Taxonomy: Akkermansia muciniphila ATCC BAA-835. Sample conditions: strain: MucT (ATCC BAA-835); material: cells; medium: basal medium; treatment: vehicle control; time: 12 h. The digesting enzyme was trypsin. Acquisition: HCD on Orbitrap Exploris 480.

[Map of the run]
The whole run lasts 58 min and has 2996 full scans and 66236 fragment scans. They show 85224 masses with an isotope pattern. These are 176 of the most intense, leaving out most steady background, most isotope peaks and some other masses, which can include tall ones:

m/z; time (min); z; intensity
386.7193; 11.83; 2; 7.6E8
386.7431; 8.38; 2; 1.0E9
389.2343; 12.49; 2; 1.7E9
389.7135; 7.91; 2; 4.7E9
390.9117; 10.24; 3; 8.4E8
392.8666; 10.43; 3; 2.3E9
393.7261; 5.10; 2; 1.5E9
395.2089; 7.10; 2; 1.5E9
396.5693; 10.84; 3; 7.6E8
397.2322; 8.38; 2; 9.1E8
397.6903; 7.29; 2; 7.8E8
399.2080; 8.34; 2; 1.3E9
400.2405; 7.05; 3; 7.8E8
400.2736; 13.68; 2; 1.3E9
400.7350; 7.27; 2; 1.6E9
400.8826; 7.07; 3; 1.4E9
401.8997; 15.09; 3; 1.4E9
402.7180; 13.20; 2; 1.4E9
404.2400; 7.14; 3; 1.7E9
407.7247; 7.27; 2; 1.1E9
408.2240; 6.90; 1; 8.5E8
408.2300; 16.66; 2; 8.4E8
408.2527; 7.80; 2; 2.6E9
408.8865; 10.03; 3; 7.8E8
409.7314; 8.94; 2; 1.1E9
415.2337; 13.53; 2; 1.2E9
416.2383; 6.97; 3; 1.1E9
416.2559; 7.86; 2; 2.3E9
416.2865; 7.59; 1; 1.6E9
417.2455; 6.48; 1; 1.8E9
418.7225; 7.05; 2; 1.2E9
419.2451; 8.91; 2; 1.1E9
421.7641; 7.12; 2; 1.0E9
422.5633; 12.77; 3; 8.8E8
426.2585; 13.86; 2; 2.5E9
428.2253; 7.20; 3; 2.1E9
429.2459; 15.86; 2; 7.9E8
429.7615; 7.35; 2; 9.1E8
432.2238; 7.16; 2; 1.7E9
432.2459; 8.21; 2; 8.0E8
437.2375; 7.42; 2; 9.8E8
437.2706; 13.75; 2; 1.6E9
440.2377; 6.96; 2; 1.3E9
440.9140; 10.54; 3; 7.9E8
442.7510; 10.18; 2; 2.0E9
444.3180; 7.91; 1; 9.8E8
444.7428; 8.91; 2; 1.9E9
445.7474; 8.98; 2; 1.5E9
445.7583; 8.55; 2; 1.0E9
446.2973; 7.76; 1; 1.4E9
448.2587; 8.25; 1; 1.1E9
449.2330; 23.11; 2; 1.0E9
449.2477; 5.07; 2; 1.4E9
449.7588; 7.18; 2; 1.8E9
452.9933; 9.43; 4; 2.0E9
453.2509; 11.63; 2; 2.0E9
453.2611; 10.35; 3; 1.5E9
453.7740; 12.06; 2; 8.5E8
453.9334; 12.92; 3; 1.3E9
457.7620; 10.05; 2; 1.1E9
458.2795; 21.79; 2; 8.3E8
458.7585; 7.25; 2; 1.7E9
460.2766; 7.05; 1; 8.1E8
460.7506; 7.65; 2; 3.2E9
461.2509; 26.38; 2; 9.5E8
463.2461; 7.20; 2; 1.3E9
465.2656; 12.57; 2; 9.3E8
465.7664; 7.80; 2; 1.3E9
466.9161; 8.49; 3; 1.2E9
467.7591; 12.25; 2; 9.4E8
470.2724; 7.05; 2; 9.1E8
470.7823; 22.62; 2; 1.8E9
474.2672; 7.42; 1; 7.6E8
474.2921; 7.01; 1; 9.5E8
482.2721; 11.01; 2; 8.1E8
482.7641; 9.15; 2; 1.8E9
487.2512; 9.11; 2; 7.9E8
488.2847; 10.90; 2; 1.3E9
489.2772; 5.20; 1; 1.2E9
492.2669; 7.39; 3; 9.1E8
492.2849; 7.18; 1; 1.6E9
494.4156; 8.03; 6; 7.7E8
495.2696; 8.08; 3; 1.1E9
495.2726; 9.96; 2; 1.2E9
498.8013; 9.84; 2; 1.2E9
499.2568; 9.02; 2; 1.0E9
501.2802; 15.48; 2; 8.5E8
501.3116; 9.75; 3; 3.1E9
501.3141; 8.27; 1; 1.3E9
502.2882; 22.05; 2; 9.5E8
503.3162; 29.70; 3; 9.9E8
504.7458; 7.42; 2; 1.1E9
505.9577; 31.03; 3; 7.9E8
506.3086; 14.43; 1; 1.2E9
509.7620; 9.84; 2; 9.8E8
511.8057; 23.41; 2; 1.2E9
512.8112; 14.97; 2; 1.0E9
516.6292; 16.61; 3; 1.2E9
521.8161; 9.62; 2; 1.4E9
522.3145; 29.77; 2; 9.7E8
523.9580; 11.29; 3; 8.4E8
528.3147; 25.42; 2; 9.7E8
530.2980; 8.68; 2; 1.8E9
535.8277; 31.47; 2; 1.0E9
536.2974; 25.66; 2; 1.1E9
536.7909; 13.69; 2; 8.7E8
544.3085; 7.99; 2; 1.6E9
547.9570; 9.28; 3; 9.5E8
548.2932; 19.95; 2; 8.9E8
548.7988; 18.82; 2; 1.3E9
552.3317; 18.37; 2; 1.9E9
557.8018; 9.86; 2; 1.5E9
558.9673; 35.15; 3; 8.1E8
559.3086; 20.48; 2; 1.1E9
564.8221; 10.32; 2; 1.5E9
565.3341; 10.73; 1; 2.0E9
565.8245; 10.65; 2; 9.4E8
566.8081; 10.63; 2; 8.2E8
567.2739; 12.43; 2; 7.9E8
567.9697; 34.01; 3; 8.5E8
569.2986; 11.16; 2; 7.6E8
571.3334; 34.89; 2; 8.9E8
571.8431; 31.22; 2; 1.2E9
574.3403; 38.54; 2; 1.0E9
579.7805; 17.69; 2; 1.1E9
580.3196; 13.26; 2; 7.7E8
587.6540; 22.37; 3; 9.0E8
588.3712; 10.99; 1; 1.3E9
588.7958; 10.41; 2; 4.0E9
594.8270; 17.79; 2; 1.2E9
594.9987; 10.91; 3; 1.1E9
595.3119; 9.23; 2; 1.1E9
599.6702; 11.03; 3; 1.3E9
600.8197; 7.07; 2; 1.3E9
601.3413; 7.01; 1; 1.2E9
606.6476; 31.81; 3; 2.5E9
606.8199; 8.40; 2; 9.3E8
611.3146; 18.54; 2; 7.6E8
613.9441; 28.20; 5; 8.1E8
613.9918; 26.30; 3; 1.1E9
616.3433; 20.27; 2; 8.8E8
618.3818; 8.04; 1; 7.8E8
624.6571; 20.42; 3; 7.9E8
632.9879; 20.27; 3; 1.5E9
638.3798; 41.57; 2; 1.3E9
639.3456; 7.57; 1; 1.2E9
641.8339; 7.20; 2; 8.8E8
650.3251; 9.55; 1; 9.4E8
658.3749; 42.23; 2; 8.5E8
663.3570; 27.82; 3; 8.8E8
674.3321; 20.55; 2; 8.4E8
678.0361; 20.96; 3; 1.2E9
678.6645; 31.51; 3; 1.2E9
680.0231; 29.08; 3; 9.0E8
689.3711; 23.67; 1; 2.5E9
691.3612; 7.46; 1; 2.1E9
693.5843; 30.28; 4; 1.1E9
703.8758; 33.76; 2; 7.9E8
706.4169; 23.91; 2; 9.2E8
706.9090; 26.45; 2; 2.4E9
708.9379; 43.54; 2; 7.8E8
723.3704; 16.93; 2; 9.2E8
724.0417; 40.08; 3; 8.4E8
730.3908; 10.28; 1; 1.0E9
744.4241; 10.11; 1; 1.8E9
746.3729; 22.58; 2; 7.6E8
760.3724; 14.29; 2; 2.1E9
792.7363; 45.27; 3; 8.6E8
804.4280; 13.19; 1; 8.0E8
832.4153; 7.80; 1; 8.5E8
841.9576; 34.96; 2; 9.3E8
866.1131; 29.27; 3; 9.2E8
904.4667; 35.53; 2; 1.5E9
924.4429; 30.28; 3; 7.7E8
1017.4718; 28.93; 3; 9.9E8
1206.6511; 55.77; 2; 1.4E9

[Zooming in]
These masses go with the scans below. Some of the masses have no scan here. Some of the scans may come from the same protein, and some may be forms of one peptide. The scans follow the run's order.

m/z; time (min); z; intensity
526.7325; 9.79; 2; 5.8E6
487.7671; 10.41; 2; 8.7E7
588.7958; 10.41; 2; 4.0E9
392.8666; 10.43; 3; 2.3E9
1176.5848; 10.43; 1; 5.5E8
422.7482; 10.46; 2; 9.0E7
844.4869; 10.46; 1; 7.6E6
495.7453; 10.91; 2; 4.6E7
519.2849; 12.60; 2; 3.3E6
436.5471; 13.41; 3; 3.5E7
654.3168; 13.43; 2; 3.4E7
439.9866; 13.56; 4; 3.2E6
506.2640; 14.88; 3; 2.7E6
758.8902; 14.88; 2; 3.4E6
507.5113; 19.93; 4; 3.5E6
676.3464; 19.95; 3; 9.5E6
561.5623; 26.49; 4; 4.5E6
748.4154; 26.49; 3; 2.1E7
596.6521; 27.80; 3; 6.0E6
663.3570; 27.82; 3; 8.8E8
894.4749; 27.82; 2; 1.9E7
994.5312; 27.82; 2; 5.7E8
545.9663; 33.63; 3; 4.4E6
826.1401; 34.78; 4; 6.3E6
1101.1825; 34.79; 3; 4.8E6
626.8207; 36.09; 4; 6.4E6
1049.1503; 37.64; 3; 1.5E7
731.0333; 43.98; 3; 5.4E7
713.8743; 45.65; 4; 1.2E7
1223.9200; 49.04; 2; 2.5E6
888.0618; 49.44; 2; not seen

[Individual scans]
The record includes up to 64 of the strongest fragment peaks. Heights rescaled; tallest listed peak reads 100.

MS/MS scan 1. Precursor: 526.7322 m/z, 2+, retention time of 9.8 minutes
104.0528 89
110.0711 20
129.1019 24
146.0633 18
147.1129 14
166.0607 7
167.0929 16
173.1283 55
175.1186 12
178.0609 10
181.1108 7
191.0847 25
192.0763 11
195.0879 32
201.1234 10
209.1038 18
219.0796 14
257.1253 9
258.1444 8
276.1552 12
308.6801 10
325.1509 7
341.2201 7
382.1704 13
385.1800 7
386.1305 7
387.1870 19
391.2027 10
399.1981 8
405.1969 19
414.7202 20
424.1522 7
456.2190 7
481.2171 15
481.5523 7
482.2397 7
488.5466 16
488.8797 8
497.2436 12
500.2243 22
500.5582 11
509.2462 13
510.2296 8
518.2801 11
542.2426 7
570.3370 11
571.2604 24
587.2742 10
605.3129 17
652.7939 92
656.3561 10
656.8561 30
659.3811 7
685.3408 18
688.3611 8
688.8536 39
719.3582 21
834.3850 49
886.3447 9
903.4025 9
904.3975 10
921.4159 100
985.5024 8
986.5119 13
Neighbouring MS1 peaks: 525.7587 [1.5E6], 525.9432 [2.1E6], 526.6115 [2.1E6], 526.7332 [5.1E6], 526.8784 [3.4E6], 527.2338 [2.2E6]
Ion assignments: 104.0528 is imm(M) | 129.1019 is y1-H2O | 147.1129 is y1 | 191.0847 is a2 | 219.0796 is b2 | 258.1444 is y2-H2O | 276.1552 is y2 | 387.1870 is y3-H2O | 405.1969 is y3 | 518.2801 is y4 | 605.3129 is y5 | 719.3582 is y6 | 834.3850 is y7 | 903.4025 is y8-H2O | 904.3975 is y8-NH3 | 921.4159 is y8
Candidate sequences:
1. MSDNSIEEK (almost certain, 99%)
From: Acyl carrier protein (acpP, B2UQS2)

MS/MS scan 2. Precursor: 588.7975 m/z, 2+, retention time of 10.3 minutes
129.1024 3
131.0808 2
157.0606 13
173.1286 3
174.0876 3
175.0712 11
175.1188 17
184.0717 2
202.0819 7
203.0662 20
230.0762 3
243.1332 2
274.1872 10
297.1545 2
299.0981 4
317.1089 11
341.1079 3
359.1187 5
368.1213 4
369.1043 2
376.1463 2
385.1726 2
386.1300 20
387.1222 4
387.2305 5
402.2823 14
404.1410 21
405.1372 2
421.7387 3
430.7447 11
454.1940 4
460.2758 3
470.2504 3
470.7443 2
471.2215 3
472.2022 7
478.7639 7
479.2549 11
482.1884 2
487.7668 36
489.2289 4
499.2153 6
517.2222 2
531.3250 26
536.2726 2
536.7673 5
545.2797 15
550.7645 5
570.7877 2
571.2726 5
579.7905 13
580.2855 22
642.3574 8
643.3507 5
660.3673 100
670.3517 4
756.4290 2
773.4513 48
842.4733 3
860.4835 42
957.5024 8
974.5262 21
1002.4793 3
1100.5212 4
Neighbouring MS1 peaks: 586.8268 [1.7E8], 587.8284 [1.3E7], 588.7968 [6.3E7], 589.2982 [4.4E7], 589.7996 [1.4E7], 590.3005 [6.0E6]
Ion assignments: 174.0876 is int NS-CO | 175.0712 is a2 | 175.1188 is y1 | 184.0717 is int NS-H2O | 202.0819 is int NS | 203.0662 is b2 | 230.0762 is int DN | 243.1332 is int IE | 274.1872 is y2 | 299.0981 is b3-H2O | 317.1089 is b3 | 376.1463 is a4 | 386.1300 is b4-H2O | 387.2305 is y6 2+ | 402.2823 is y3 | 404.1410 is b4 | 421.7387 is y7-H2O 2+ | 430.7447 is y7 2+ | 478.7639 is y8-H2O 2+ | 479.2549 is y8-NH3 2+ | 487.7668 is y8 2+ | 489.2289 is a5 | 499.2153 is b5-H2O | 517.2222 is b5 | 531.3250 is y4 | 536.2726 is y9-H2O 2+ | 536.7673 is y9-NH3 2+ | 545.2797 is y9 2+ | 579.7905 is precursor-H2O 2+ | 580.2855 is precursor-NH3 2+ | 642.3574 is y5-H2O | 660.3673 is y5 | 756.4290 is y6-NH3 | 773.4513 is y6 | 842.4733 is y7-H2O | 860.4835 is y7 | 957.5024 is y8-NH3 | 974.5262 is y8 | 1002.4793 is b9
Candidate sequences:
1. SDNSIEEKVR (almost certain, 99%)
From: Acyl carrier protein (acpP, B2UQS2)

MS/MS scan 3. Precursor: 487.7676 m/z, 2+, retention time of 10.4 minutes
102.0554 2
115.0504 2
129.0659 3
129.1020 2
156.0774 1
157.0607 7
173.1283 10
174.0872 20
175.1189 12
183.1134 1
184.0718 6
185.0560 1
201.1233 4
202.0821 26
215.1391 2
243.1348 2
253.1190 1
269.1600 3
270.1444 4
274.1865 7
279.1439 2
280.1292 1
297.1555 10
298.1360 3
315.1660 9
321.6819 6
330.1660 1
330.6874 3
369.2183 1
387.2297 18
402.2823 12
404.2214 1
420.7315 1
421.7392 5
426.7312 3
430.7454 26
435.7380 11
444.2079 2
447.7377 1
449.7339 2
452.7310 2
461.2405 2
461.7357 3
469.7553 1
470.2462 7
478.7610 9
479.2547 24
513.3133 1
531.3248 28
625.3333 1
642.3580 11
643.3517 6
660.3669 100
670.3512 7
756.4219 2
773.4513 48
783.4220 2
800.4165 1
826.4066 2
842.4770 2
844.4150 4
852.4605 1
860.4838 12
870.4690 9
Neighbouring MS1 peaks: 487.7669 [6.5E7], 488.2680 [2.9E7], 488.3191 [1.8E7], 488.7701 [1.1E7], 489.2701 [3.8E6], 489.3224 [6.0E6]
Compared with scan 2, the neutral mass is about 202.06 Da lighter. The two peak together, so the shorter may have broken off the longer in the ion source. Recurring here: that scan's y2, y3, y4, y5, y6, y6 2+, y7 and y7 2+. Shifted by that mass: that scan's b4 to 202.0821 (b2 here), b5 to 315.1660 (b3 here), b9 to 800.4165 (b7 here).
Ion assignments: 102.0554 is imm(E) | 173.1283 is int SI-CO | 174.0872 is a2 | 175.1189 is y1 | 183.1134 is int SI-H2O | 184.0718 is b2-H2O | 185.0560 is b2-NH3 | 201.1233 is int SI | 202.0821 is b2 | 215.1391 is int IE-CO | 243.1348 is int IE | 274.1865 is y2 | 297.1555 is b3-H2O | 298.1360 is b3-NH3 | 315.1660 is b3 | 321.6819 is y5-H2O 2+ | 330.1660 is int SIE | 330.6874 is y5 2+ | 387.2297 is y6 2+ | 402.2823 is y3 | 421.7392 is y7-H2O 2+ | 430.7454 is y7 2+ | 444.2079 is b4 | 478.7610 is precursor-H2O 2+ | 479.2547 is precursor-NH3 2+ | 513.3133 is y4-H2O | 531.3248 is y4 | 642.3580 is y5-H2O | 660.3669 is y5 | 756.4219 is y6-NH3 | 773.4513 is y6 | 800.4165 is b7 | 842.4770 is y7-H2O | 860.4838 is y7
Candidate sequences:
1. NSIEEKVR (almost certain, 99%)
From: Acyl carrier protein (acpP, B2UQS2)

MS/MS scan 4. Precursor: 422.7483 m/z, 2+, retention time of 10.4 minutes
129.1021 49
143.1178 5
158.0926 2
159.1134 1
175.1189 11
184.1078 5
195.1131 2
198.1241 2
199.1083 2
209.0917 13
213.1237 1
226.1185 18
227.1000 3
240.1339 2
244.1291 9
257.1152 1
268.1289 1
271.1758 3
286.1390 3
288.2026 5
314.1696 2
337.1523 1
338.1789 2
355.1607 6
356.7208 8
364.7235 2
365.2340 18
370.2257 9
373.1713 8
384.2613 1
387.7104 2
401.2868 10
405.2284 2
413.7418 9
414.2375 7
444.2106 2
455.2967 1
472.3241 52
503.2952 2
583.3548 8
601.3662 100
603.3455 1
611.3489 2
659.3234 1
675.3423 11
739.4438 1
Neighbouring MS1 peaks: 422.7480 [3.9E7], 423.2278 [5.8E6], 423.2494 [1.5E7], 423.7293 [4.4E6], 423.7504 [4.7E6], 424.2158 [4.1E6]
Ion assignments: 158.0926 is y1-NH3 | 175.1189 is y1 | 226.1185 is b2-H2O | 227.1000 is b2-NH3 | 244.1291 is b2 | 271.1758 is y2-NH3 | 288.2026 is y2 | 314.1696 is int EAL | 355.1607 is b3-H2O | 356.7208 is y6-NH3 2+ | 365.2340 is y6 2+ | 373.1713 is b3 | 384.2613 is y3-NH3 | 401.2868 is y3 | 413.7418 is precursor-H2O 2+ | 414.2375 is precursor-NH3 2+ | 444.2106 is b4 | 455.2967 is y4-NH3 | 472.3241 is y4 | 583.3548 is y5-H2O | 601.3662 is y5
Candidate sequences:
1. DKEALIR (almost certain, 99%)
From: Uncharacterized protein (Amuc_2141, B2UPS1)

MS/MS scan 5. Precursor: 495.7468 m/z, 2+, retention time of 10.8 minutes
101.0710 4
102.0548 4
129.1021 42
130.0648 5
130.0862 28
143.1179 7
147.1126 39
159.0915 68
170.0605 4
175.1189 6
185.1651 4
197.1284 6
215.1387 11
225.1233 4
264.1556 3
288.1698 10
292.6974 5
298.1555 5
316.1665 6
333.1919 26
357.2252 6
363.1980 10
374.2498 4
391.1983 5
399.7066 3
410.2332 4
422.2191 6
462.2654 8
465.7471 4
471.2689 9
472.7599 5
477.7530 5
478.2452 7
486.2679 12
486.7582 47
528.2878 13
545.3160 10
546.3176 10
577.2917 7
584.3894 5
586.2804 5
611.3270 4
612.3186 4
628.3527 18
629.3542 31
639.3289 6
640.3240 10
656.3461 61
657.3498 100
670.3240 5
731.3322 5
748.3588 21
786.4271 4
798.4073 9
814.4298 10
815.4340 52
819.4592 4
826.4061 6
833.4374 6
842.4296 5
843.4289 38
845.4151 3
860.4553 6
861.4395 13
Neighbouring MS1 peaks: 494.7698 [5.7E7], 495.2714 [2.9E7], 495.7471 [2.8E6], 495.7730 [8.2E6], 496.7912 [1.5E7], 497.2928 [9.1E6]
Ion assignments: 102.0548 is a1 | 175.1189 is y1 | 215.1387 is a2 | 225.1233 is b2-H2O | 363.1980 is y3 | 422.2191 is y8-H2O 2+ | 462.2654 is y4 | 577.2917 is y5 | 731.3322 is y7-NH3 | 748.3588 is y7 | 843.4289 is y8-H2O | 861.4395 is y8
Candidate sequences:
1. ELGNDVTSR (highly likely, 90%)
From: Histone family protein DNA-binding protein (Amuc_0854, B2UQF2)
Probably co-isolated: RSLNGQWK, 2+, precursor 494.77. Ions: 147.1126 is y1 | 333.1919 is y2 | 357.2252 is b3 | 471.2689 is b4 | 528.2878 is b5 | 656.3461 is b6 | 842.4296 is b7

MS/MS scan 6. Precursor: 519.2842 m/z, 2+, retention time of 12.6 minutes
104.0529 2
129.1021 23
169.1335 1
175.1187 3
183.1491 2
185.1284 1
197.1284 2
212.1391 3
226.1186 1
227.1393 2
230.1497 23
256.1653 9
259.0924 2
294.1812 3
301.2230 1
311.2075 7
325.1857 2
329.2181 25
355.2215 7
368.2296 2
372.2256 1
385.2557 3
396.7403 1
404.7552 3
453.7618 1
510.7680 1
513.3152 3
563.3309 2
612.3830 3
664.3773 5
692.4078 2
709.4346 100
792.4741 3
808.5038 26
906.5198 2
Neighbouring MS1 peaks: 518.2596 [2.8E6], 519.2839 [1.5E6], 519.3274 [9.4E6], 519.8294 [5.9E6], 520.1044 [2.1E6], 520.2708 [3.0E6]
Ion assignments: 104.0529 is imm(M) | 175.1187 is y1 | 396.7403 is y6 2+ | 453.7618 is y7 2+ | 510.7680 is precursor-NH3 2+ | 563.3309 is y4 | 664.3773 is y5 | 792.4741 is y6 | 906.5198 is y7
Candidate sequences:
1. MNKTQFIR (highly likely, 90%)
From: Histone family protein DNA-binding protein (Amuc_0854, B2UQF2)
Probably co-isolated: TKVPVQPLR, 2+, precursor 519.33. Ions: 230.1497 is b2 | 329.2181 is b3 | 385.2557 is y3 | 513.3152 is y4 | 612.3830 is y5 | 709.4346 is y6 | 808.5038 is y7

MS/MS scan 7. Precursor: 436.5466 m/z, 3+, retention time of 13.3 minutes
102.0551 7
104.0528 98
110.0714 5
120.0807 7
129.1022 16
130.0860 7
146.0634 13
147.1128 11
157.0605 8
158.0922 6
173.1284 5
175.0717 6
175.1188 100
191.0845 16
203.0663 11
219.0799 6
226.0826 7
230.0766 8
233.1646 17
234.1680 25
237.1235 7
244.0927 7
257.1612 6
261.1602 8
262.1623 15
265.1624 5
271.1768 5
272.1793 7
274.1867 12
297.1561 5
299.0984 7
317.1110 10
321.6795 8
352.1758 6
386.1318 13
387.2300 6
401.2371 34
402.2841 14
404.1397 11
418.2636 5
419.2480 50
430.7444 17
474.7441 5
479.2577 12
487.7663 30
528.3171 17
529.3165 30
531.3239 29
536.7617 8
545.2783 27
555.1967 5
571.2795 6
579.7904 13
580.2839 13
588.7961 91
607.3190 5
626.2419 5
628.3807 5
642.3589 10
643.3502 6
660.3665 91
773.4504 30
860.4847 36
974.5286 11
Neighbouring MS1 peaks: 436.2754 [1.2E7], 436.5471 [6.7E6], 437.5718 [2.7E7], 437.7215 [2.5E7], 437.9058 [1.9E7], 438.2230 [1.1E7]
Relative to scan 2, the neutral mass is about 131.04 Da heavier. Recurring here: scan 2's y5, y6, y6 2+, y7, y7 2+, y8, y8 2+ and y9 2+.
Ion assignments: 102.0551 is imm(E) | 104.0528 is imm(M) | 158.0922 is y1-NH3 | 175.0717 is int SD-CO | 175.1188 is y1 | 191.0845 is a2 | 203.0663 is int SD | 219.0799 is b2 | 230.0766 is int DN | 257.1612 is y2-NH3 | 274.1867 is y2 | 299.0984 is int SDN-H2O | 317.1110 is int SDN | 321.6795 is y5-H2O 2+ | 387.2300 is y6 2+ | 402.2841 is y3 | 404.1397 is int SDNS | 430.7444 is y7 2+ | 479.2577 is y8-NH3 2+ | 487.7663 is y8 2+ | 531.3239 is y4 | 536.7617 is y9-NH3 2+ | 545.2783 is y9 2+ | 579.7904 is y10-H2O 2+ | 580.2839 is y10-NH3 2+ | 588.7961 is y10 2+ | 642.3589 is y5-H2O | 660.3665 is y5 | 773.4504 is y6 | 860.4847 is y7 | 974.5286 is y8
Candidate sequences:
1. MSDNSIEEKVR (almost certain, 99%)
From: Acyl carrier protein (acpP, B2UQS2)

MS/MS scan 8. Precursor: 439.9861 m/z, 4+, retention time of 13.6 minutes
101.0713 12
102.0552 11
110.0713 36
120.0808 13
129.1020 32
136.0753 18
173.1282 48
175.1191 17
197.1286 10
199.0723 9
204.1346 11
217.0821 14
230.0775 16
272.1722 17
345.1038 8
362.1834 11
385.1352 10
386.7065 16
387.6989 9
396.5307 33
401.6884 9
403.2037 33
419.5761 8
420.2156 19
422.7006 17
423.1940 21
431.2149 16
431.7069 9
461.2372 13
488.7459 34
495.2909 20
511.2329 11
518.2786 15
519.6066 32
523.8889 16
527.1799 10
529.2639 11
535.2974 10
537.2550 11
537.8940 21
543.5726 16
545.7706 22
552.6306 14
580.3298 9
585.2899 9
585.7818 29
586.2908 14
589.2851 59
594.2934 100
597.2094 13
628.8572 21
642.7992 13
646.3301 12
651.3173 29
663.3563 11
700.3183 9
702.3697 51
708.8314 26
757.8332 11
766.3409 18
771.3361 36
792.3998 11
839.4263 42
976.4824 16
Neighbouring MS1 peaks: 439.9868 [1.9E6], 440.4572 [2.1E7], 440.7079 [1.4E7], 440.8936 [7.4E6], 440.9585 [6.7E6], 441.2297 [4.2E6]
Ion assignments: 102.0552 is imm(E) | 120.0808 is imm(F) | 129.1020 is y1-H2O | 136.0753 is imm(Y) | 173.1282 is a2 | 204.1346 is y2 | 495.2909 is y4 | 519.6066 is y13 3+ | 529.2639 is b5 | 552.6306 is y14 3+
Candidate sequences:
1. TVGRDEKTDFLYKGK (highly likely, 90%)
From: Uncharacterized protein (Amuc_1530, B2ULG4)
Probably co-isolated: INDDNPNHHLWNNR, 4+, precursor 440.46. Ions: 175.1191 is y1 | 403.2037 is y3 | 589.2851 is y4 | 702.3697 is y5 | 839.4263 is y6 | 976.4824 is y7

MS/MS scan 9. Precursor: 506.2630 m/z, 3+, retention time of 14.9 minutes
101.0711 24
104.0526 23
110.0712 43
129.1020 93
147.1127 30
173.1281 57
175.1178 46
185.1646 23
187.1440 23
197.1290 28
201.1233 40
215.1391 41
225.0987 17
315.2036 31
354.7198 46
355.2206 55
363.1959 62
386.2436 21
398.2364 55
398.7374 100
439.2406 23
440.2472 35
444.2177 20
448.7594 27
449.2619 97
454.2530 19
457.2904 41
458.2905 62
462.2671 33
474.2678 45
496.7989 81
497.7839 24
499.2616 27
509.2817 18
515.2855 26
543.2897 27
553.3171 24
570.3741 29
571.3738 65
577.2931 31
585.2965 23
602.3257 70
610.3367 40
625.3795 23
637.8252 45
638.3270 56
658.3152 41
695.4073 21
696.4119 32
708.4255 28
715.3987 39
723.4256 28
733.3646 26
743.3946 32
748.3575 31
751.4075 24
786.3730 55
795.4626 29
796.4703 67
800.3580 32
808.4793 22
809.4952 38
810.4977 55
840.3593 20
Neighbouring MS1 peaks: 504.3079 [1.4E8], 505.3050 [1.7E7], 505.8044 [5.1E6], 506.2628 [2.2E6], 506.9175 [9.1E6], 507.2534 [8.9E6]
Compared with scan 5, this peptide measures about 526.29 Da heavier. Shared peaks include scan 5's y1, y3, y4, y5 and y7.
Ion assignments: 101.0711 is imm(Q) | 175.1178 is y1 | 215.1391 is a2 | 363.1959 is y3 | 462.2671 is y4 | 509.2817 is b4-H2O | 577.2931 is y5 | 637.8252 is y11 2+ | 638.3270 is b5-H2O | 748.3575 is y7 | 751.4075 is b6-H2O
Candidate sequences:
1. ELQRELGNDVTSR (almost certain, 99%)
From: Histone family protein DNA-binding protein (Amuc_0854, B2UQF2)
Probably co-isolated: SREAVDQMQEAVR, 3+, precursor 506.92. Ions: 444.2177 is b4 | 474.2678 is y4 | 543.2897 is b5 | 602.3257 is y5 | 658.3152 is b6 | 733.3646 is y6 | 786.3730 is b7

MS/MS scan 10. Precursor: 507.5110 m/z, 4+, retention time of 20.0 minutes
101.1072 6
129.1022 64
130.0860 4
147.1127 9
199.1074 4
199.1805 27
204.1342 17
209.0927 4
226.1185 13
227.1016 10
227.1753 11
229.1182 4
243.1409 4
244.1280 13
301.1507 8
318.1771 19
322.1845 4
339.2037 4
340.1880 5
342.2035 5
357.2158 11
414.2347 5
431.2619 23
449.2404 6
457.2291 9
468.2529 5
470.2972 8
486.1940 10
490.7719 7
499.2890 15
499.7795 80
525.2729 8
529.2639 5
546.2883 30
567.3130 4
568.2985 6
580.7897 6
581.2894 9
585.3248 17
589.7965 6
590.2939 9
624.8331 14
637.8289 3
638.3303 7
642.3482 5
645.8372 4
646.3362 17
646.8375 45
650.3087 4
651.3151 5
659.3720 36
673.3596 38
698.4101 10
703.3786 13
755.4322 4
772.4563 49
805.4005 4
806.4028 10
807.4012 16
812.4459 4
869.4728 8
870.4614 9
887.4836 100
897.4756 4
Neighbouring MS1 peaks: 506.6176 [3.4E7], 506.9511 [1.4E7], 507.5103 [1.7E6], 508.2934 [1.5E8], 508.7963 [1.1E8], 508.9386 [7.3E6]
Ion assignments: 101.1072 is imm(K) | 226.1185 is y3 2+ | 322.1845 is y2 | 449.2404 is y11 3+ | 486.1940 is b5 | 624.8331 is y10 2+ | 673.3596 is y11 2+
Candidate sequences:
1. DAQGNPVPPLSDKEKEFR (highly likely, 90%)
From: Uncharacterized protein (Amuc_1530, B2ULG4)
Probably co-isolated: KDLLDINGK, 2+, precursor 508.29. Ions: 147.1127 is y1 | 204.1342 is y2 | 244.1280 is b2 | 318.1771 is y3 | 357.2158 is b3 | 431.2619 is y4 | 470.2972 is b4 | 546.2883 is y5 | 585.3248 is b5 | 659.3720 is y6 | 698.4101 is b6 | 772.4563 is y7 | 812.4459 is b7 | 869.4728 is b8 | 887.4836 is y8

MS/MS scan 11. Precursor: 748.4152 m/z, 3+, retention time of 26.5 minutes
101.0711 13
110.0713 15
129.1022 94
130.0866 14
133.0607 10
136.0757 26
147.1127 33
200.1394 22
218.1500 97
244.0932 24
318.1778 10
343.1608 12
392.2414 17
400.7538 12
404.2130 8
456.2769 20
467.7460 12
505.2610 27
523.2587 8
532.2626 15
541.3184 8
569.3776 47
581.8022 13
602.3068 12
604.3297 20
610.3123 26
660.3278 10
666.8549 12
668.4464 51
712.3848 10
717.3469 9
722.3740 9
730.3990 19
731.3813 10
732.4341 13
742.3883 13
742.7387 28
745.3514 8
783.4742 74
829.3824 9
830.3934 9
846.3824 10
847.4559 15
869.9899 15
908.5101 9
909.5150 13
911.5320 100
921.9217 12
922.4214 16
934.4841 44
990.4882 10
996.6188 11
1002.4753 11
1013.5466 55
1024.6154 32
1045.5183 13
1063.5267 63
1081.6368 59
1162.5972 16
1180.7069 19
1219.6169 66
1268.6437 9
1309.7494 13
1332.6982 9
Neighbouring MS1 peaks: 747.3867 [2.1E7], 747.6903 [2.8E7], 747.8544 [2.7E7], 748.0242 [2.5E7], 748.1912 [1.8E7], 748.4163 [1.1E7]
Ion assignments: 101.0711 is imm(Q) | 129.1022 is y1-H2O | 130.0866 is y1-NH3 | 147.1127 is y1 | 200.1394 is y2-H2O | 218.1500 is y2 | 244.0932 is int DQ | 343.1608 is int VDQ | 392.2414 is b7 2+ | 404.2130 is y4 | 467.7460 is y9 2+ | 505.2610 is y5 | 523.2587 is y10-H2O 2+ | 532.2626 is y10 2+ | 541.3184 is b10 2+ | 569.3776 is b5 | 581.8022 is y11 2+ | 604.3297 is y6 | 610.3123 is y12 2+ | 666.8549 is y13 2+ | 668.4464 is b6 | 722.3740 is y14-NH3 2+ | 742.7387 is precursor-NH3 3+ | 783.4742 is b7 | 847.4559 is y8 | 869.9899 is b16 2+ | 911.5320 is b8 | 934.4841 is y9 | 996.6188 is a9 | 1013.5466 is b19 2+ | 1024.6154 is b9 | 1045.5183 is y10-H2O | 1063.5267 is y10 | 1081.6368 is b10 | 1162.5972 is y11 | 1180.7069 is b11 | 1219.6169 is y12 | 1309.7494 is b12 | 1332.6982 is y13
Candidate sequences:
1. VRSIIVDQLGVESDKVTADAK (almost certain, 99%)
From: Acyl carrier protein (acpP, B2UQS2)

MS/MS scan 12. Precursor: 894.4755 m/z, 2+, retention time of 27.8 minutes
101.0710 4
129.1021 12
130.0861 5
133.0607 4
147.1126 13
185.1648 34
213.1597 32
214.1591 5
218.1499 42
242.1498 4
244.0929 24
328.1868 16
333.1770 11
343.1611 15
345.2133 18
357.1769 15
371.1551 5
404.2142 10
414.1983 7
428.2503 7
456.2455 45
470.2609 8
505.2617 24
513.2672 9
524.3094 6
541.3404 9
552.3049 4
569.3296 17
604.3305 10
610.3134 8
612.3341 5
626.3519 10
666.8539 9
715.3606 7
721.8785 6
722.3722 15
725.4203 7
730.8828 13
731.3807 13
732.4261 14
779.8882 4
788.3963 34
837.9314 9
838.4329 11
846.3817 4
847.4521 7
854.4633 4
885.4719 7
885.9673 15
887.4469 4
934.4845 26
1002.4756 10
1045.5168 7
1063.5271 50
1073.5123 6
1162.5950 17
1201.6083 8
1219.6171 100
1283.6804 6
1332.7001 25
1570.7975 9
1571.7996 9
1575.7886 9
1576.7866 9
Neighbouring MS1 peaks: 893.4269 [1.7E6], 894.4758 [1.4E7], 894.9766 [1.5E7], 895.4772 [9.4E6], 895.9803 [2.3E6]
Relative to scan 11, the neutral mass is about 455.29 Da lighter. Recurring here: scan 11's y8, y9, y10, y11, y12, y12 2+, y13 and y13 2+. Moved by the same mass: that scan's b6 to 213.1597 (b2 here), b7 to 328.1868 (b3 here), b8 to 456.2455 (b4 here), b9 to 569.3296 (b5 here), b10 to 626.3519 (b6 here).
Ion assignments: 101.0710 is imm(Q) | 129.1021 is y1-H2O | 130.0861 is y1-NH3 | 147.1126 is y1 | 185.1648 is a2 | 213.1597 is b2 | 218.1499 is y2 | 242.1498 is int QL | 244.0929 is int DQ | 328.1868 is b3 | 333.1770 is y3 | 343.1611 is int VDQ | 357.1769 is int DQL | 404.2142 is y4 | 414.1983 is int DQLG | 428.2503 is a4 | 456.2455 is b4 | 505.2617 is y5 | 552.3049 is b5-NH3 | 569.3296 is b5 | 604.3305 is y6 | 610.3134 is y12 2+ | 626.3519 is b6 | 666.8539 is y13 2+ | 721.8785 is y14-H2O 2+ | 722.3722 is y14-NH3 2+ | 725.4203 is b7 | 730.8828 is y14 2+ | 731.3807 is y14 2+ isotope | 732.4261 is y7 | 779.8882 is y15-NH3 2+ | 788.3963 is y15 2+ | 837.9314 is y16 2+ | 838.4329 is y16 2+ isotope | 847.4521 is y8 | 854.4633 is b8 | 885.4719 is precursor-H2O 2+ | 885.9673 is precursor-NH3 2+ | 934.4845 is y9 | 1045.5168 is y10-H2O | 1063.5271 is y10 | 1162.5950 is y11 | 1201.6083 is y12-H2O | 1219.6171 is y12 | 1283.6804 is b12 | 1332.7001 is y13 | 1570.7975 is b15 | 1571.7996 is b15 isotope | 1575.7886 is y15 | 1576.7866 is y15 isotope
Candidate sequences:
1. IVDQLGVESDKVTADAK (almost certain, 99%)
From: Acyl carrier protein (acpP, B2UQS2)

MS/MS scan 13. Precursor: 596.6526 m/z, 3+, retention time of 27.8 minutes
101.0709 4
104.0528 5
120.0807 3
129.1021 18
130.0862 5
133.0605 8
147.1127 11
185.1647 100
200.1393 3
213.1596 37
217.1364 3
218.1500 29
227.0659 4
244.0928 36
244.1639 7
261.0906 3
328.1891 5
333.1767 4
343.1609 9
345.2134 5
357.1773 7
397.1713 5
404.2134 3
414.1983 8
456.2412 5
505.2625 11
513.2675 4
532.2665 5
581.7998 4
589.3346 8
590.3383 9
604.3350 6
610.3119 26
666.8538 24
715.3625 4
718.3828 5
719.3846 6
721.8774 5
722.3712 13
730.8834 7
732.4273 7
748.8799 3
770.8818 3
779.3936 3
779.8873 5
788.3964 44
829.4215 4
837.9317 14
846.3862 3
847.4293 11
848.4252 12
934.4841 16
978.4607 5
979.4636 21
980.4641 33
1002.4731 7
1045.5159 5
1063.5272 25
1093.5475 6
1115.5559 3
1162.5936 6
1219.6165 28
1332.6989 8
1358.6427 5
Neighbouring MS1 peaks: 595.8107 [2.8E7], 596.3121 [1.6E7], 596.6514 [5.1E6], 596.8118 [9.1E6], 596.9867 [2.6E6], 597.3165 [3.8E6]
The same neutral mass as scan 12, at another charge and at about the same time. The peaks in common include that scan's y11, y12, y12 2+, y13, y13 2+, y14 2+, y15 2+ and y16 2+.
Ion assignments: 101.0709 is imm(Q) | 129.1021 is y1-H2O | 130.0862 is y1-NH3 | 147.1127 is y1 | 185.1647 is a2 | 200.1393 is y2-H2O | 213.1596 is b2 | 218.1500 is y2 | 244.0928 is int DQ | 328.1891 is b3 | 333.1767 is y3 | 343.1609 is int VDQ | 357.1773 is int DQL | 404.2134 is y4 | 414.1983 is int DQLG | 456.2412 is b4 | 505.2625 is y5 | 532.2665 is y10 2+ | 581.7998 is y11 2+ | 604.3350 is y6 | 610.3119 is y12 2+ | 666.8538 is y13 2+ | 719.3846 is b14-H2O 2+ | 721.8774 is y14-H2O 2+ | 722.3712 is y14-NH3 2+ | 730.8834 is y14 2+ | 732.4273 is y7 | 779.3936 is y15-H2O 2+ | 779.8873 is y15-NH3 2+ | 788.3964 is y15 2+ | 829.4215 is y16-NH3 2+ | 837.9317 is y16 2+ | 934.4841 is y9 | 1045.5159 is y10-H2O | 1063.5272 is y10 | 1162.5936 is y11 | 1219.6165 is y12 | 1332.6989 is y13
Candidate sequences:
1. IVDQLGVESDKVTADAK (almost certain, 99%)
From: Acyl carrier protein (acpP, B2UQS2)

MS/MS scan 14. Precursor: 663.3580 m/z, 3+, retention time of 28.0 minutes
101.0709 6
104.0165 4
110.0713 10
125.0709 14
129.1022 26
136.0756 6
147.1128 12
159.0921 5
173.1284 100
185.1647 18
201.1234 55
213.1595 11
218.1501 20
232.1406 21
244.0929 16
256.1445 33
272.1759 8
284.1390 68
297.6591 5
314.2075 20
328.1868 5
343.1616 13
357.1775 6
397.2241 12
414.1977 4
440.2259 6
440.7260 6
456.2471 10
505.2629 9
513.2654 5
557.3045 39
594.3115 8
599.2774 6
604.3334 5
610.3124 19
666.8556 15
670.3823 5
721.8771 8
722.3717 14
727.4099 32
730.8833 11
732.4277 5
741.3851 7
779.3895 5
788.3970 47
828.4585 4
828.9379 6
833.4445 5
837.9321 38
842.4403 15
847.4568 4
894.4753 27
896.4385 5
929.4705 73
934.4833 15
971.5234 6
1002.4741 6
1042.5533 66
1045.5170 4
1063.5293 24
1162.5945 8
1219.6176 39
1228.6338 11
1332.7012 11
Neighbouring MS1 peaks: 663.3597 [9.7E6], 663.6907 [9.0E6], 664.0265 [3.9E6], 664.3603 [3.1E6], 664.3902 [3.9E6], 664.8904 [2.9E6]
Against scan 12, this peptide measures about 200.12 Da heavier. The two peak together, so the shorter may have broken off the longer in the ion source. The peaks in common include that scan's y11, y12, y12 2+, y13, y13 2+, y14 2+, y15 2+ and y16 2+.
Ion assignments: 101.0709 is imm(Q) | 129.1022 is y1-H2O | 147.1128 is y1 | 173.1284 is a2 | 185.1647 is int IV-CO | 201.1234 is b2 | 213.1595 is int IV | 218.1501 is y2 | 244.0929 is int DQ | 314.2075 is b3 | 328.1868 is int IVD | 343.1616 is int VDQ | 357.1775 is int DQL | 414.1977 is int DQLG | 456.2471 is int IVDQ | 505.2629 is y5 | 604.3334 is y6 | 610.3124 is y12 2+ | 666.8556 is y13 2+ | 721.8771 is y14-H2O 2+ | 722.3717 is y14-NH3 2+ | 730.8833 is y14 2+ | 732.4277 is y7 | 779.3895 is y15-H2O 2+ | 788.3970 is y15 2+ | 837.9321 is y16 2+ | 847.4568 is y8 | 894.4753 is y17 2+ | 934.4833 is y9 | 1045.5170 is y10-H2O | 1063.5293 is y10 | 1162.5945 is y11 | 1219.6176 is y12 | 1332.7012 is y13
Candidate sequences:
1. SIIVDQLGVESDKVTADAK (almost certain, 99%)
From: Acyl carrier protein (acpP, B2UQS2)

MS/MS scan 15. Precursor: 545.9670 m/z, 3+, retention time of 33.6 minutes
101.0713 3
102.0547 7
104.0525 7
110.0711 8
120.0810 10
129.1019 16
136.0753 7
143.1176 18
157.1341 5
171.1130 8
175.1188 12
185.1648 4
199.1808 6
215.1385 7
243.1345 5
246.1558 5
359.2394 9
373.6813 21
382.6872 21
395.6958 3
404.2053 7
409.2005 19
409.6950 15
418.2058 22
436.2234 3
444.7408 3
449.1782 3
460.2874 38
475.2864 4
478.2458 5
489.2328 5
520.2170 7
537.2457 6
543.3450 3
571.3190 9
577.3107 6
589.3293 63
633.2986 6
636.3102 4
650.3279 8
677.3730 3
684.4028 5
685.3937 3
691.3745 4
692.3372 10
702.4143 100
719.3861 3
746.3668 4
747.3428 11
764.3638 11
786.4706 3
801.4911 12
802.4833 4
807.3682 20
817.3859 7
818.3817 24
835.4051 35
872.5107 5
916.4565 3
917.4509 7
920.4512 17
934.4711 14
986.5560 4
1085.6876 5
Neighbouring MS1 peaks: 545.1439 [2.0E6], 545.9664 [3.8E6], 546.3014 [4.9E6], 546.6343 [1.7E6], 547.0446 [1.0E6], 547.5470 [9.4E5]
Ion assignments: 101.0713 is a1 | 102.0547 is imm(E) | 110.0711 is imm(H) | 175.1188 is y1 | 215.1385 is int TI | 243.1345 is int LE | 246.1558 is y2 | 359.2394 is y3 | 373.6813 is b7-H2O 2+ | 382.6872 is b7 2+ | 409.2005 is b8-H2O 2+ | 409.6950 is b8-NH3 2+ | 418.2058 is b8 2+ | 449.1782 is b4-NH3 | 460.2874 is y4 | 520.2170 is b5-NH3 | 537.2457 is b5 | 571.3190 is y5-H2O | 589.3293 is y5 | 633.2986 is b6-NH3 | 650.3279 is b6 | 684.4028 is y6-H2O | 685.3937 is y6-NH3 | 702.4143 is y6 | 747.3428 is b7-NH3 | 764.3638 is b7 | 818.3817 is b8-NH3 | 835.4051 is b8 | 872.5107 is y8 | 916.4565 is b9-H2O | 917.4509 is b9-NH3 | 934.4711 is b9 | 986.5560 is y9
Candidate sequences:
1. QAEHALNAVLETIAR (almost certain, 99%)
From: Histone family protein DNA-binding protein (Amuc_0854, B2UQF2)
Probably co-isolated: GILDDVCLSR, 2+, precursor 545.78. Ions: 171.1130 is b2 | 478.2458 is y4 | 577.3107 is y5 | 692.3372 is y6 | 807.3682 is y7 | 920.4512 is y8

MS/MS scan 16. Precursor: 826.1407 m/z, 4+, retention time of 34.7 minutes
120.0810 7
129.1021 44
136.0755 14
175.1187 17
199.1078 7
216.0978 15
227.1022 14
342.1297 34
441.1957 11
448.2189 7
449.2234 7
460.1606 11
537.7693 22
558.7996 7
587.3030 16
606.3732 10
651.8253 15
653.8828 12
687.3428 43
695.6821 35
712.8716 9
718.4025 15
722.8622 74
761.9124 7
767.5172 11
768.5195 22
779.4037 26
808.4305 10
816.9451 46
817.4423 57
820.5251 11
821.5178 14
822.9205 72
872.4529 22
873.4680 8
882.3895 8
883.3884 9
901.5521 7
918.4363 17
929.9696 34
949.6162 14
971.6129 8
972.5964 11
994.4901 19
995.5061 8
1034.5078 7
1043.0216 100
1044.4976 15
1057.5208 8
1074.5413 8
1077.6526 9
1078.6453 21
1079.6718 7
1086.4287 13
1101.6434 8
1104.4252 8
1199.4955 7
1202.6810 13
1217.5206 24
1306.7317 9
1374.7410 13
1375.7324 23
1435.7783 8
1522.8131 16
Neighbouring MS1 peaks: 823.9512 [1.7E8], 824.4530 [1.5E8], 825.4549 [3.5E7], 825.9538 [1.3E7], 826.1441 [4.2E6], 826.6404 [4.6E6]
Ion assignments: 136.0755 is imm(Y) | 175.1187 is y1 | 199.1078 is int PE-CO | 227.1022 is int PE | 342.1297 is int PED | 441.1957 is int PEDV | 537.7693 is y9 2+ | 587.3030 is y10 2+ | 651.8253 is y11 2+ | 687.3428 is y12 2+ | 695.6821 is y19 3+ | 722.8622 is y13 2+ | 779.4037 is y14 2+ | 822.9205 is y15 2+ | 872.4529 is y16 2+ | 929.9696 is y17 2+ | 994.4901 is y18 2+ | 1034.5078 is y19-NH3 2+ | 1043.0216 is y19 2+ | 1074.5413 is y9 | 1086.4287 is b9-H2O | 1104.4252 is b9 | 1199.4955 is b10-H2O | 1217.5206 is b10
Candidate sequences:
1. MKNYYDDSSLPEDVSLAAEVPEEYGAPRR (almost certain, 99%)
From: Uncharacterized protein (Amuc_2141, B2UPS1)

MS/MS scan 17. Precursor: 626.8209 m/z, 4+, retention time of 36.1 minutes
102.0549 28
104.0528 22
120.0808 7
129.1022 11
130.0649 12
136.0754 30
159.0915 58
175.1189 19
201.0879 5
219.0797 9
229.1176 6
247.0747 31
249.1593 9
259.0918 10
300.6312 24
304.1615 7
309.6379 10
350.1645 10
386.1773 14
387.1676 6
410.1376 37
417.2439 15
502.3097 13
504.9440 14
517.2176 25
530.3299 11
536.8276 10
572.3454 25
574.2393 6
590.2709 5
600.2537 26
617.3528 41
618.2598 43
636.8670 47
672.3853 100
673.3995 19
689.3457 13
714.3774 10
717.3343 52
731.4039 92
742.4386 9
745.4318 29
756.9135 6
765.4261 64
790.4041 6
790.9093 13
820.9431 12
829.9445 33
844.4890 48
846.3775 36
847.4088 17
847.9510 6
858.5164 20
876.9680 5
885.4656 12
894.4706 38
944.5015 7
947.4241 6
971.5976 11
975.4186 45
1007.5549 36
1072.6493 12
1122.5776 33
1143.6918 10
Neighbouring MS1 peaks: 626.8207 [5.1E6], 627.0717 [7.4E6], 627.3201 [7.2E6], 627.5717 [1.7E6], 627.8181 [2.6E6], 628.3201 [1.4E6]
Ion assignments: 102.0549 is imm(E) | 104.0528 is imm(M) | 159.0915 is imm(W) | 175.1189 is y1 | 201.0879 is int AE | 229.1176 is int VE | 259.0918 is int EE | 300.6312 is b5-H2O 2+ | 309.6379 is b5 2+ | 350.1645 is b6-H2O 2+ | 386.1773 is b3 | 387.1676 is int EWA | 502.3097 is y4 | 517.2176 is b4 | 536.8276 is y9 2+ | 572.3454 is y10 2+ | 600.2537 is b5-H2O | 636.8670 is y11 2+ | 672.3853 is y12 2+ | 717.3343 is b6 | 745.4318 is y6 | 756.9135 is y13-NH3 2+ | 765.4261 is y13 2+ | 820.9431 is y14-H2O 2+ | 829.9445 is y14 2+ | 846.3775 is b7 | 858.5164 is y7 | 885.4656 is y15-H2O 2+ | 894.4706 is y15 2+ | 947.4241 is a8 | 971.5976 is y8 | 975.4186 is b8 | 1072.6493 is y9 | 1143.6918 is y10
Candidate sequences:
1. RDNMTVEEWAEATLIKDAQKR (almost certain, 99%)
From: Uncharacterized protein (Amuc_2141, B2UPS1)

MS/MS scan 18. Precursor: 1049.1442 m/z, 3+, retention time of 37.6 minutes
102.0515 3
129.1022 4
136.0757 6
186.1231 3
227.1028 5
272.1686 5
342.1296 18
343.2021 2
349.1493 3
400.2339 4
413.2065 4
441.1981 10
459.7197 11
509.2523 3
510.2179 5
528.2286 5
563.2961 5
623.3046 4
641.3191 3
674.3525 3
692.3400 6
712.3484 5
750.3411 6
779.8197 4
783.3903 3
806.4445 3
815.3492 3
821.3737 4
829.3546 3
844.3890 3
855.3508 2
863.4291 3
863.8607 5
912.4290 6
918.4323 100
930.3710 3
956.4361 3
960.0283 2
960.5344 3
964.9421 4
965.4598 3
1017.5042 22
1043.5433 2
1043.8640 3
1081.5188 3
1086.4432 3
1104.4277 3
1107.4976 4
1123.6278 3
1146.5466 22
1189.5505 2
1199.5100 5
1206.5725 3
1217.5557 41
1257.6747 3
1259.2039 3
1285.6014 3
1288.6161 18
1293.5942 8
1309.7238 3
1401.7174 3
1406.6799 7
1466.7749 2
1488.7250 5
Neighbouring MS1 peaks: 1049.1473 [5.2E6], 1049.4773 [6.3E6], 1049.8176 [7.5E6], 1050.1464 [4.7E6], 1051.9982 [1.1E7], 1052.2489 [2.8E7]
Relative to scan 16, this peptide measures about 156.12 Da lighter. Recurring here: that scan's b9. Shifted by that mass, divided by the ion's charge: that scan's y9 to 918.4323 (y8 here), y9 2+ to 459.7197 (y8 2+ here), y10 2+ to 509.2523 (y9 2+ here).
Ion assignments: 136.0757 is imm(Y) | 227.1028 is int PE | 272.1686 is y2 | 342.1296 is int PED | 343.2021 is y3 | 400.2339 is y4 | 441.1981 is int PEDV | 459.7197 is y8 2+ | 509.2523 is y9 2+ | 528.2286 is int PEDVS | 563.2961 is y5 | 641.3191 is int PEDVSL | 692.3400 is y6 | 779.8197 is b13 2+ | 815.3492 is b6 | 821.3737 is y7 | 829.3546 is b14 2+ | 863.8607 is b15-H2O 2+ | 918.4323 is y8 | 930.3710 is b7 | 956.4361 is b17-NH3 2+ | 964.9421 is b17 2+ | 1017.5042 is y9 | 1104.4277 is b9 | 1146.5466 is y10 | 1199.5100 is b10-H2O | 1217.5557 is y11 | 1288.6161 is y12 | 1401.7174 is y13 | 1488.7250 is y14
Candidate sequences:
1. MKNYYDDSSLPEDVSLAAEVPEEYGAPR (highly likely, 90%)
From: Uncharacterized protein (Amuc_2141, B2UPS1)

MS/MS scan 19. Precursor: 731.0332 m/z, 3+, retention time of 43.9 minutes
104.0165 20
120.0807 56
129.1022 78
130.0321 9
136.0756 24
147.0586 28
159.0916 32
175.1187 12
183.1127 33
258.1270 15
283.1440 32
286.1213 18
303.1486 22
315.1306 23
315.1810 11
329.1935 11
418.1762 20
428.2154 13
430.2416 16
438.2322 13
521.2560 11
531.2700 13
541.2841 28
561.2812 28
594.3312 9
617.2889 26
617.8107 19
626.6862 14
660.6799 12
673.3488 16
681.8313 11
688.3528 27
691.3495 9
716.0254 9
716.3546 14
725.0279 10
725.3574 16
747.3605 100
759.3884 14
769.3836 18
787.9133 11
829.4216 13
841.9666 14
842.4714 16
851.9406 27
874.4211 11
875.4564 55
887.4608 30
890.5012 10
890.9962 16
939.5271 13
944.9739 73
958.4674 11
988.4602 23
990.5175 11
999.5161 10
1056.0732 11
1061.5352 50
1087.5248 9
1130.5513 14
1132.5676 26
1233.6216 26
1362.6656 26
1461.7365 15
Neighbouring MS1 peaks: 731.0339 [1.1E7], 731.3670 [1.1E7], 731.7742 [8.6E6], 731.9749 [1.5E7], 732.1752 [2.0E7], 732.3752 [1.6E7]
Ion assignments: no assignments
Candidate sequences: not identified
Seems to contain ions of: FYPGEKKNDPEFAKSLLGNATLFVNDAFGTAHR, 5+, precursor 731.77. Ions: 175.1187 is y1 | 541.2841 is y5 | 688.3528 is y6 | 759.3884 is y7 | 874.4211 is y8 | 988.4602 is y9 | 1087.5248 is y10

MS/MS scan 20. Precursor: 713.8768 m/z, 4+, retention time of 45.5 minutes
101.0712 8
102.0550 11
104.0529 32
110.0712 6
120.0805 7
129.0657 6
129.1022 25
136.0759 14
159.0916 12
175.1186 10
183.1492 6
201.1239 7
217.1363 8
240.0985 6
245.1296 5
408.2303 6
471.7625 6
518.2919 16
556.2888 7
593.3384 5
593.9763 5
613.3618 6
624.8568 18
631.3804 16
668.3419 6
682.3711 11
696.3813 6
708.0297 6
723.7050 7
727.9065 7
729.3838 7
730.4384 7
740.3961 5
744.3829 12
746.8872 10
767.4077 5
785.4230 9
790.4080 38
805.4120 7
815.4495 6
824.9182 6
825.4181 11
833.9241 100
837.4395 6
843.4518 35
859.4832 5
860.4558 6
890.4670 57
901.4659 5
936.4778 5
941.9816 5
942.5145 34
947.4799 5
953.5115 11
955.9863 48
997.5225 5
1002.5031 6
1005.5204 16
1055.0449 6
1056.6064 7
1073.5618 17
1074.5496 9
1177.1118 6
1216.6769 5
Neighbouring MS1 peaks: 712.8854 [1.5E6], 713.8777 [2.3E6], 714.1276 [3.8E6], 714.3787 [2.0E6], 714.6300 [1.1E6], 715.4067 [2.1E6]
Ion assignments: 102.0550 is imm(E) | 104.0529 is imm(M) | 120.0805 is imm(F) | 136.0759 is imm(Y) | 159.0916 is imm(W) | 175.1186 is y1 | 201.1239 is int LS | 245.1296 is int PF | 471.7625 is b8 2+ | 556.2888 is y14 3+ | 593.9763 is y15 3+ | 624.8568 is y10 2+ | 682.3711 is y11 2+ | 744.3829 is b6 | 746.8872 is y12 2+ | 790.4080 is y13 2+ | 824.9182 is y14-H2O 2+ | 825.4181 is y14-NH3 2+ | 833.9241 is y14 2+ | 843.4518 is b7 | 890.4670 is y15 2+ | 942.5145 is b8 | 947.4799 is y16-NH3 2+ | 955.9863 is y16 2+ | 1005.5204 is y17 2+ | 1055.0449 is y18 2+ | 1073.5618 is b9 | 1177.1118 is y20 2+
Candidate sequences:
1. ANWKPFVVMLSSEDYKLIEEAARR (almost certain, 99%)
From: Uncharacterized protein (Amuc_2141, B2UPS1)

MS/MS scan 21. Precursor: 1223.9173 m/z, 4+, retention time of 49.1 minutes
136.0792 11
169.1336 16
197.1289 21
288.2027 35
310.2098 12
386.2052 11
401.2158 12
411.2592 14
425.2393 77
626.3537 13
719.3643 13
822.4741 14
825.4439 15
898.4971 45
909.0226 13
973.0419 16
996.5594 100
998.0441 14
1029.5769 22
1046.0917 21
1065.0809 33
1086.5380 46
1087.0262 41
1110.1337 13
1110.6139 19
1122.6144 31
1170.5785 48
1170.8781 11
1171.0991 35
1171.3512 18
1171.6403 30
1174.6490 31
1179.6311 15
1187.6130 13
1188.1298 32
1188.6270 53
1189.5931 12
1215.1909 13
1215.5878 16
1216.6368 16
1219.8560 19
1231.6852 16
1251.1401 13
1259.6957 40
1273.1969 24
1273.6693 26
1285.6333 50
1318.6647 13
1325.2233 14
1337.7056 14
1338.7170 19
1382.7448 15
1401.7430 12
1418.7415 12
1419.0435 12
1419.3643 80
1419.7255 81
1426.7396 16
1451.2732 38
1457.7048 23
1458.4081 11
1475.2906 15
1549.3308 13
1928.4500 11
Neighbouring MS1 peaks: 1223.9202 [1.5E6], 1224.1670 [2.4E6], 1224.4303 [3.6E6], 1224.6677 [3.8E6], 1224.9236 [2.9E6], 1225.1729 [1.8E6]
Ion assignments: no assignments
Candidate sequences: unassigned

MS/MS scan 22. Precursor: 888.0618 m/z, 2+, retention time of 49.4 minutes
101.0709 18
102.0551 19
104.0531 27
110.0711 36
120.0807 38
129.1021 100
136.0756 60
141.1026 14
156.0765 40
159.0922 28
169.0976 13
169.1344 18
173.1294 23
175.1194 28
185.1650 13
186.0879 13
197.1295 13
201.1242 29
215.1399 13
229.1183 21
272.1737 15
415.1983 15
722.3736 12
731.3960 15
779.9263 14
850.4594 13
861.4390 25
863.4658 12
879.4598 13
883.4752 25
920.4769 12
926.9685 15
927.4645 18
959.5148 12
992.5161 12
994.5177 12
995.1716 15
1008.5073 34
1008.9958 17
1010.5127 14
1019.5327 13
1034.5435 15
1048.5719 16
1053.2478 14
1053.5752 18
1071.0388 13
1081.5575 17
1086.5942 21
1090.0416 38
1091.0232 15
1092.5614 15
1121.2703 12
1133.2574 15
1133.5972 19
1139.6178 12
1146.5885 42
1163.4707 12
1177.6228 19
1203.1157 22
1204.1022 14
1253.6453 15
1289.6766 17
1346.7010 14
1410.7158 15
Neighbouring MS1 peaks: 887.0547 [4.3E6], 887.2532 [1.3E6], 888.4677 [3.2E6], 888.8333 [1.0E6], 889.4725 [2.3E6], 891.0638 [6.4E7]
Ion assignments: no assignments
Candidate sequences: unidentified

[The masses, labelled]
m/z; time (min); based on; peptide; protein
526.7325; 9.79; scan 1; MSDNSIEEK; acpP
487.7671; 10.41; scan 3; NSIEEKVR; acpP
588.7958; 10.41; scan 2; SDNSIEEKVR; acpP
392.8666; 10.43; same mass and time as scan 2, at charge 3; SDNSIEEKVR; acpP
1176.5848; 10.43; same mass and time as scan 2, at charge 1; SDNSIEEKVR; acpP
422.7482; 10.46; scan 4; DKEALIR; Uncharacterized protein (B2UPS1)
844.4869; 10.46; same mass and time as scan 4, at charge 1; DKEALIR; Uncharacterized protein (B2UPS1)
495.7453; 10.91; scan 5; ELGNDVTSR; Histone family protein DNA-binding protein (B2UQF2)
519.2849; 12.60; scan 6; MNKTQFIR; Histone family protein DNA-binding protein (B2UQF2)
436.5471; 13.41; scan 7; MSDNSIEEKVR; acpP
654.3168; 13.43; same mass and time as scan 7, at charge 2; MSDNSIEEKVR; acpP
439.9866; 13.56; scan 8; TVGRDEKTDFLYKGK; Uncharacterized protein (B2ULG4)
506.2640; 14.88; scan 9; ELQRELGNDVTSR; Histone family protein DNA-binding protein (B2UQF2)
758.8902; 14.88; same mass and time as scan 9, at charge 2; ELQRELGNDVTSR; Histone family protein DNA-binding protein (B2UQF2)
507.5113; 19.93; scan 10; DAQGNPVPPLSDKEKEFR; Uncharacterized protein (B2ULG4)
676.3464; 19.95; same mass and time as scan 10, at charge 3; DAQGNPVPPLSDKEKEFR; Uncharacterized protein (B2ULG4)
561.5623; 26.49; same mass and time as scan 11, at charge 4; VRSIIVDQLGVESDKVTADAK; acpP
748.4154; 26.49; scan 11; VRSIIVDQLGVESDKVTADAK; acpP
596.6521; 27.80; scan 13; IVDQLGVESDKVTADAK; acpP
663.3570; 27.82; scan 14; SIIVDQLGVESDKVTADAK; acpP
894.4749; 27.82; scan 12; IVDQLGVESDKVTADAK; acpP
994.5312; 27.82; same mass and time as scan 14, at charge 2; SIIVDQLGVESDKVTADAK; acpP
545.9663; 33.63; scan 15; QAEHALNAVLETIAR; Histone family protein DNA-binding protein (B2UQF2)
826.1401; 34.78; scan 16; MKNYYDDSSLPEDVSLAAEVPEEYGAPRR; Uncharacterized protein (B2UPS1)
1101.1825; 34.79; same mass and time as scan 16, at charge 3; MKNYYDDSSLPEDVSLAAEVPEEYGAPRR; Uncharacterized protein (B2UPS1)
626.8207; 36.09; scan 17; RDNMTVEEWAEATLIKDAQKR; Uncharacterized protein (B2UPS1)
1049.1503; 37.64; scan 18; MKNYYDDSSLPEDVSLAAEVPEEYGAPR; Uncharacterized protein (B2UPS1)
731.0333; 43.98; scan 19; no label; -
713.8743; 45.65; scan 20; ANWKPFVVMLSSEDYKLIEEAARR; Uncharacterized protein (B2UPS1)
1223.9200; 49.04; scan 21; no label; -
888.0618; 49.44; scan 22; no label; -

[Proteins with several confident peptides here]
- Scans 1, 2, 3, 7, 11, 12, 13 and 14: 7 peptides of Acyl carrier protein (acpP, B2UQS2). These scans cover residues 1-30 of its 80 residues.
- Scans 4, 16, 17, 18 and 20: 5 peptides of Uncharacterized protein (Amuc_2141, B2UPS1). These scans cover residues 49-55 and 73-145 of its 162 residues.
- Scans 5, 6, 9 and 15: 4 peptides of Histone family protein DNA-binding protein (Amuc_0854, B2UQF2). These scans cover residues 1-36 of its 90 residues.
- Scans 8 and 10: 2 peptides of Uncharacterized protein (Amuc_1530, B2ULG4). These scans cover residues 178-195 and 278-292 of its 305 residues.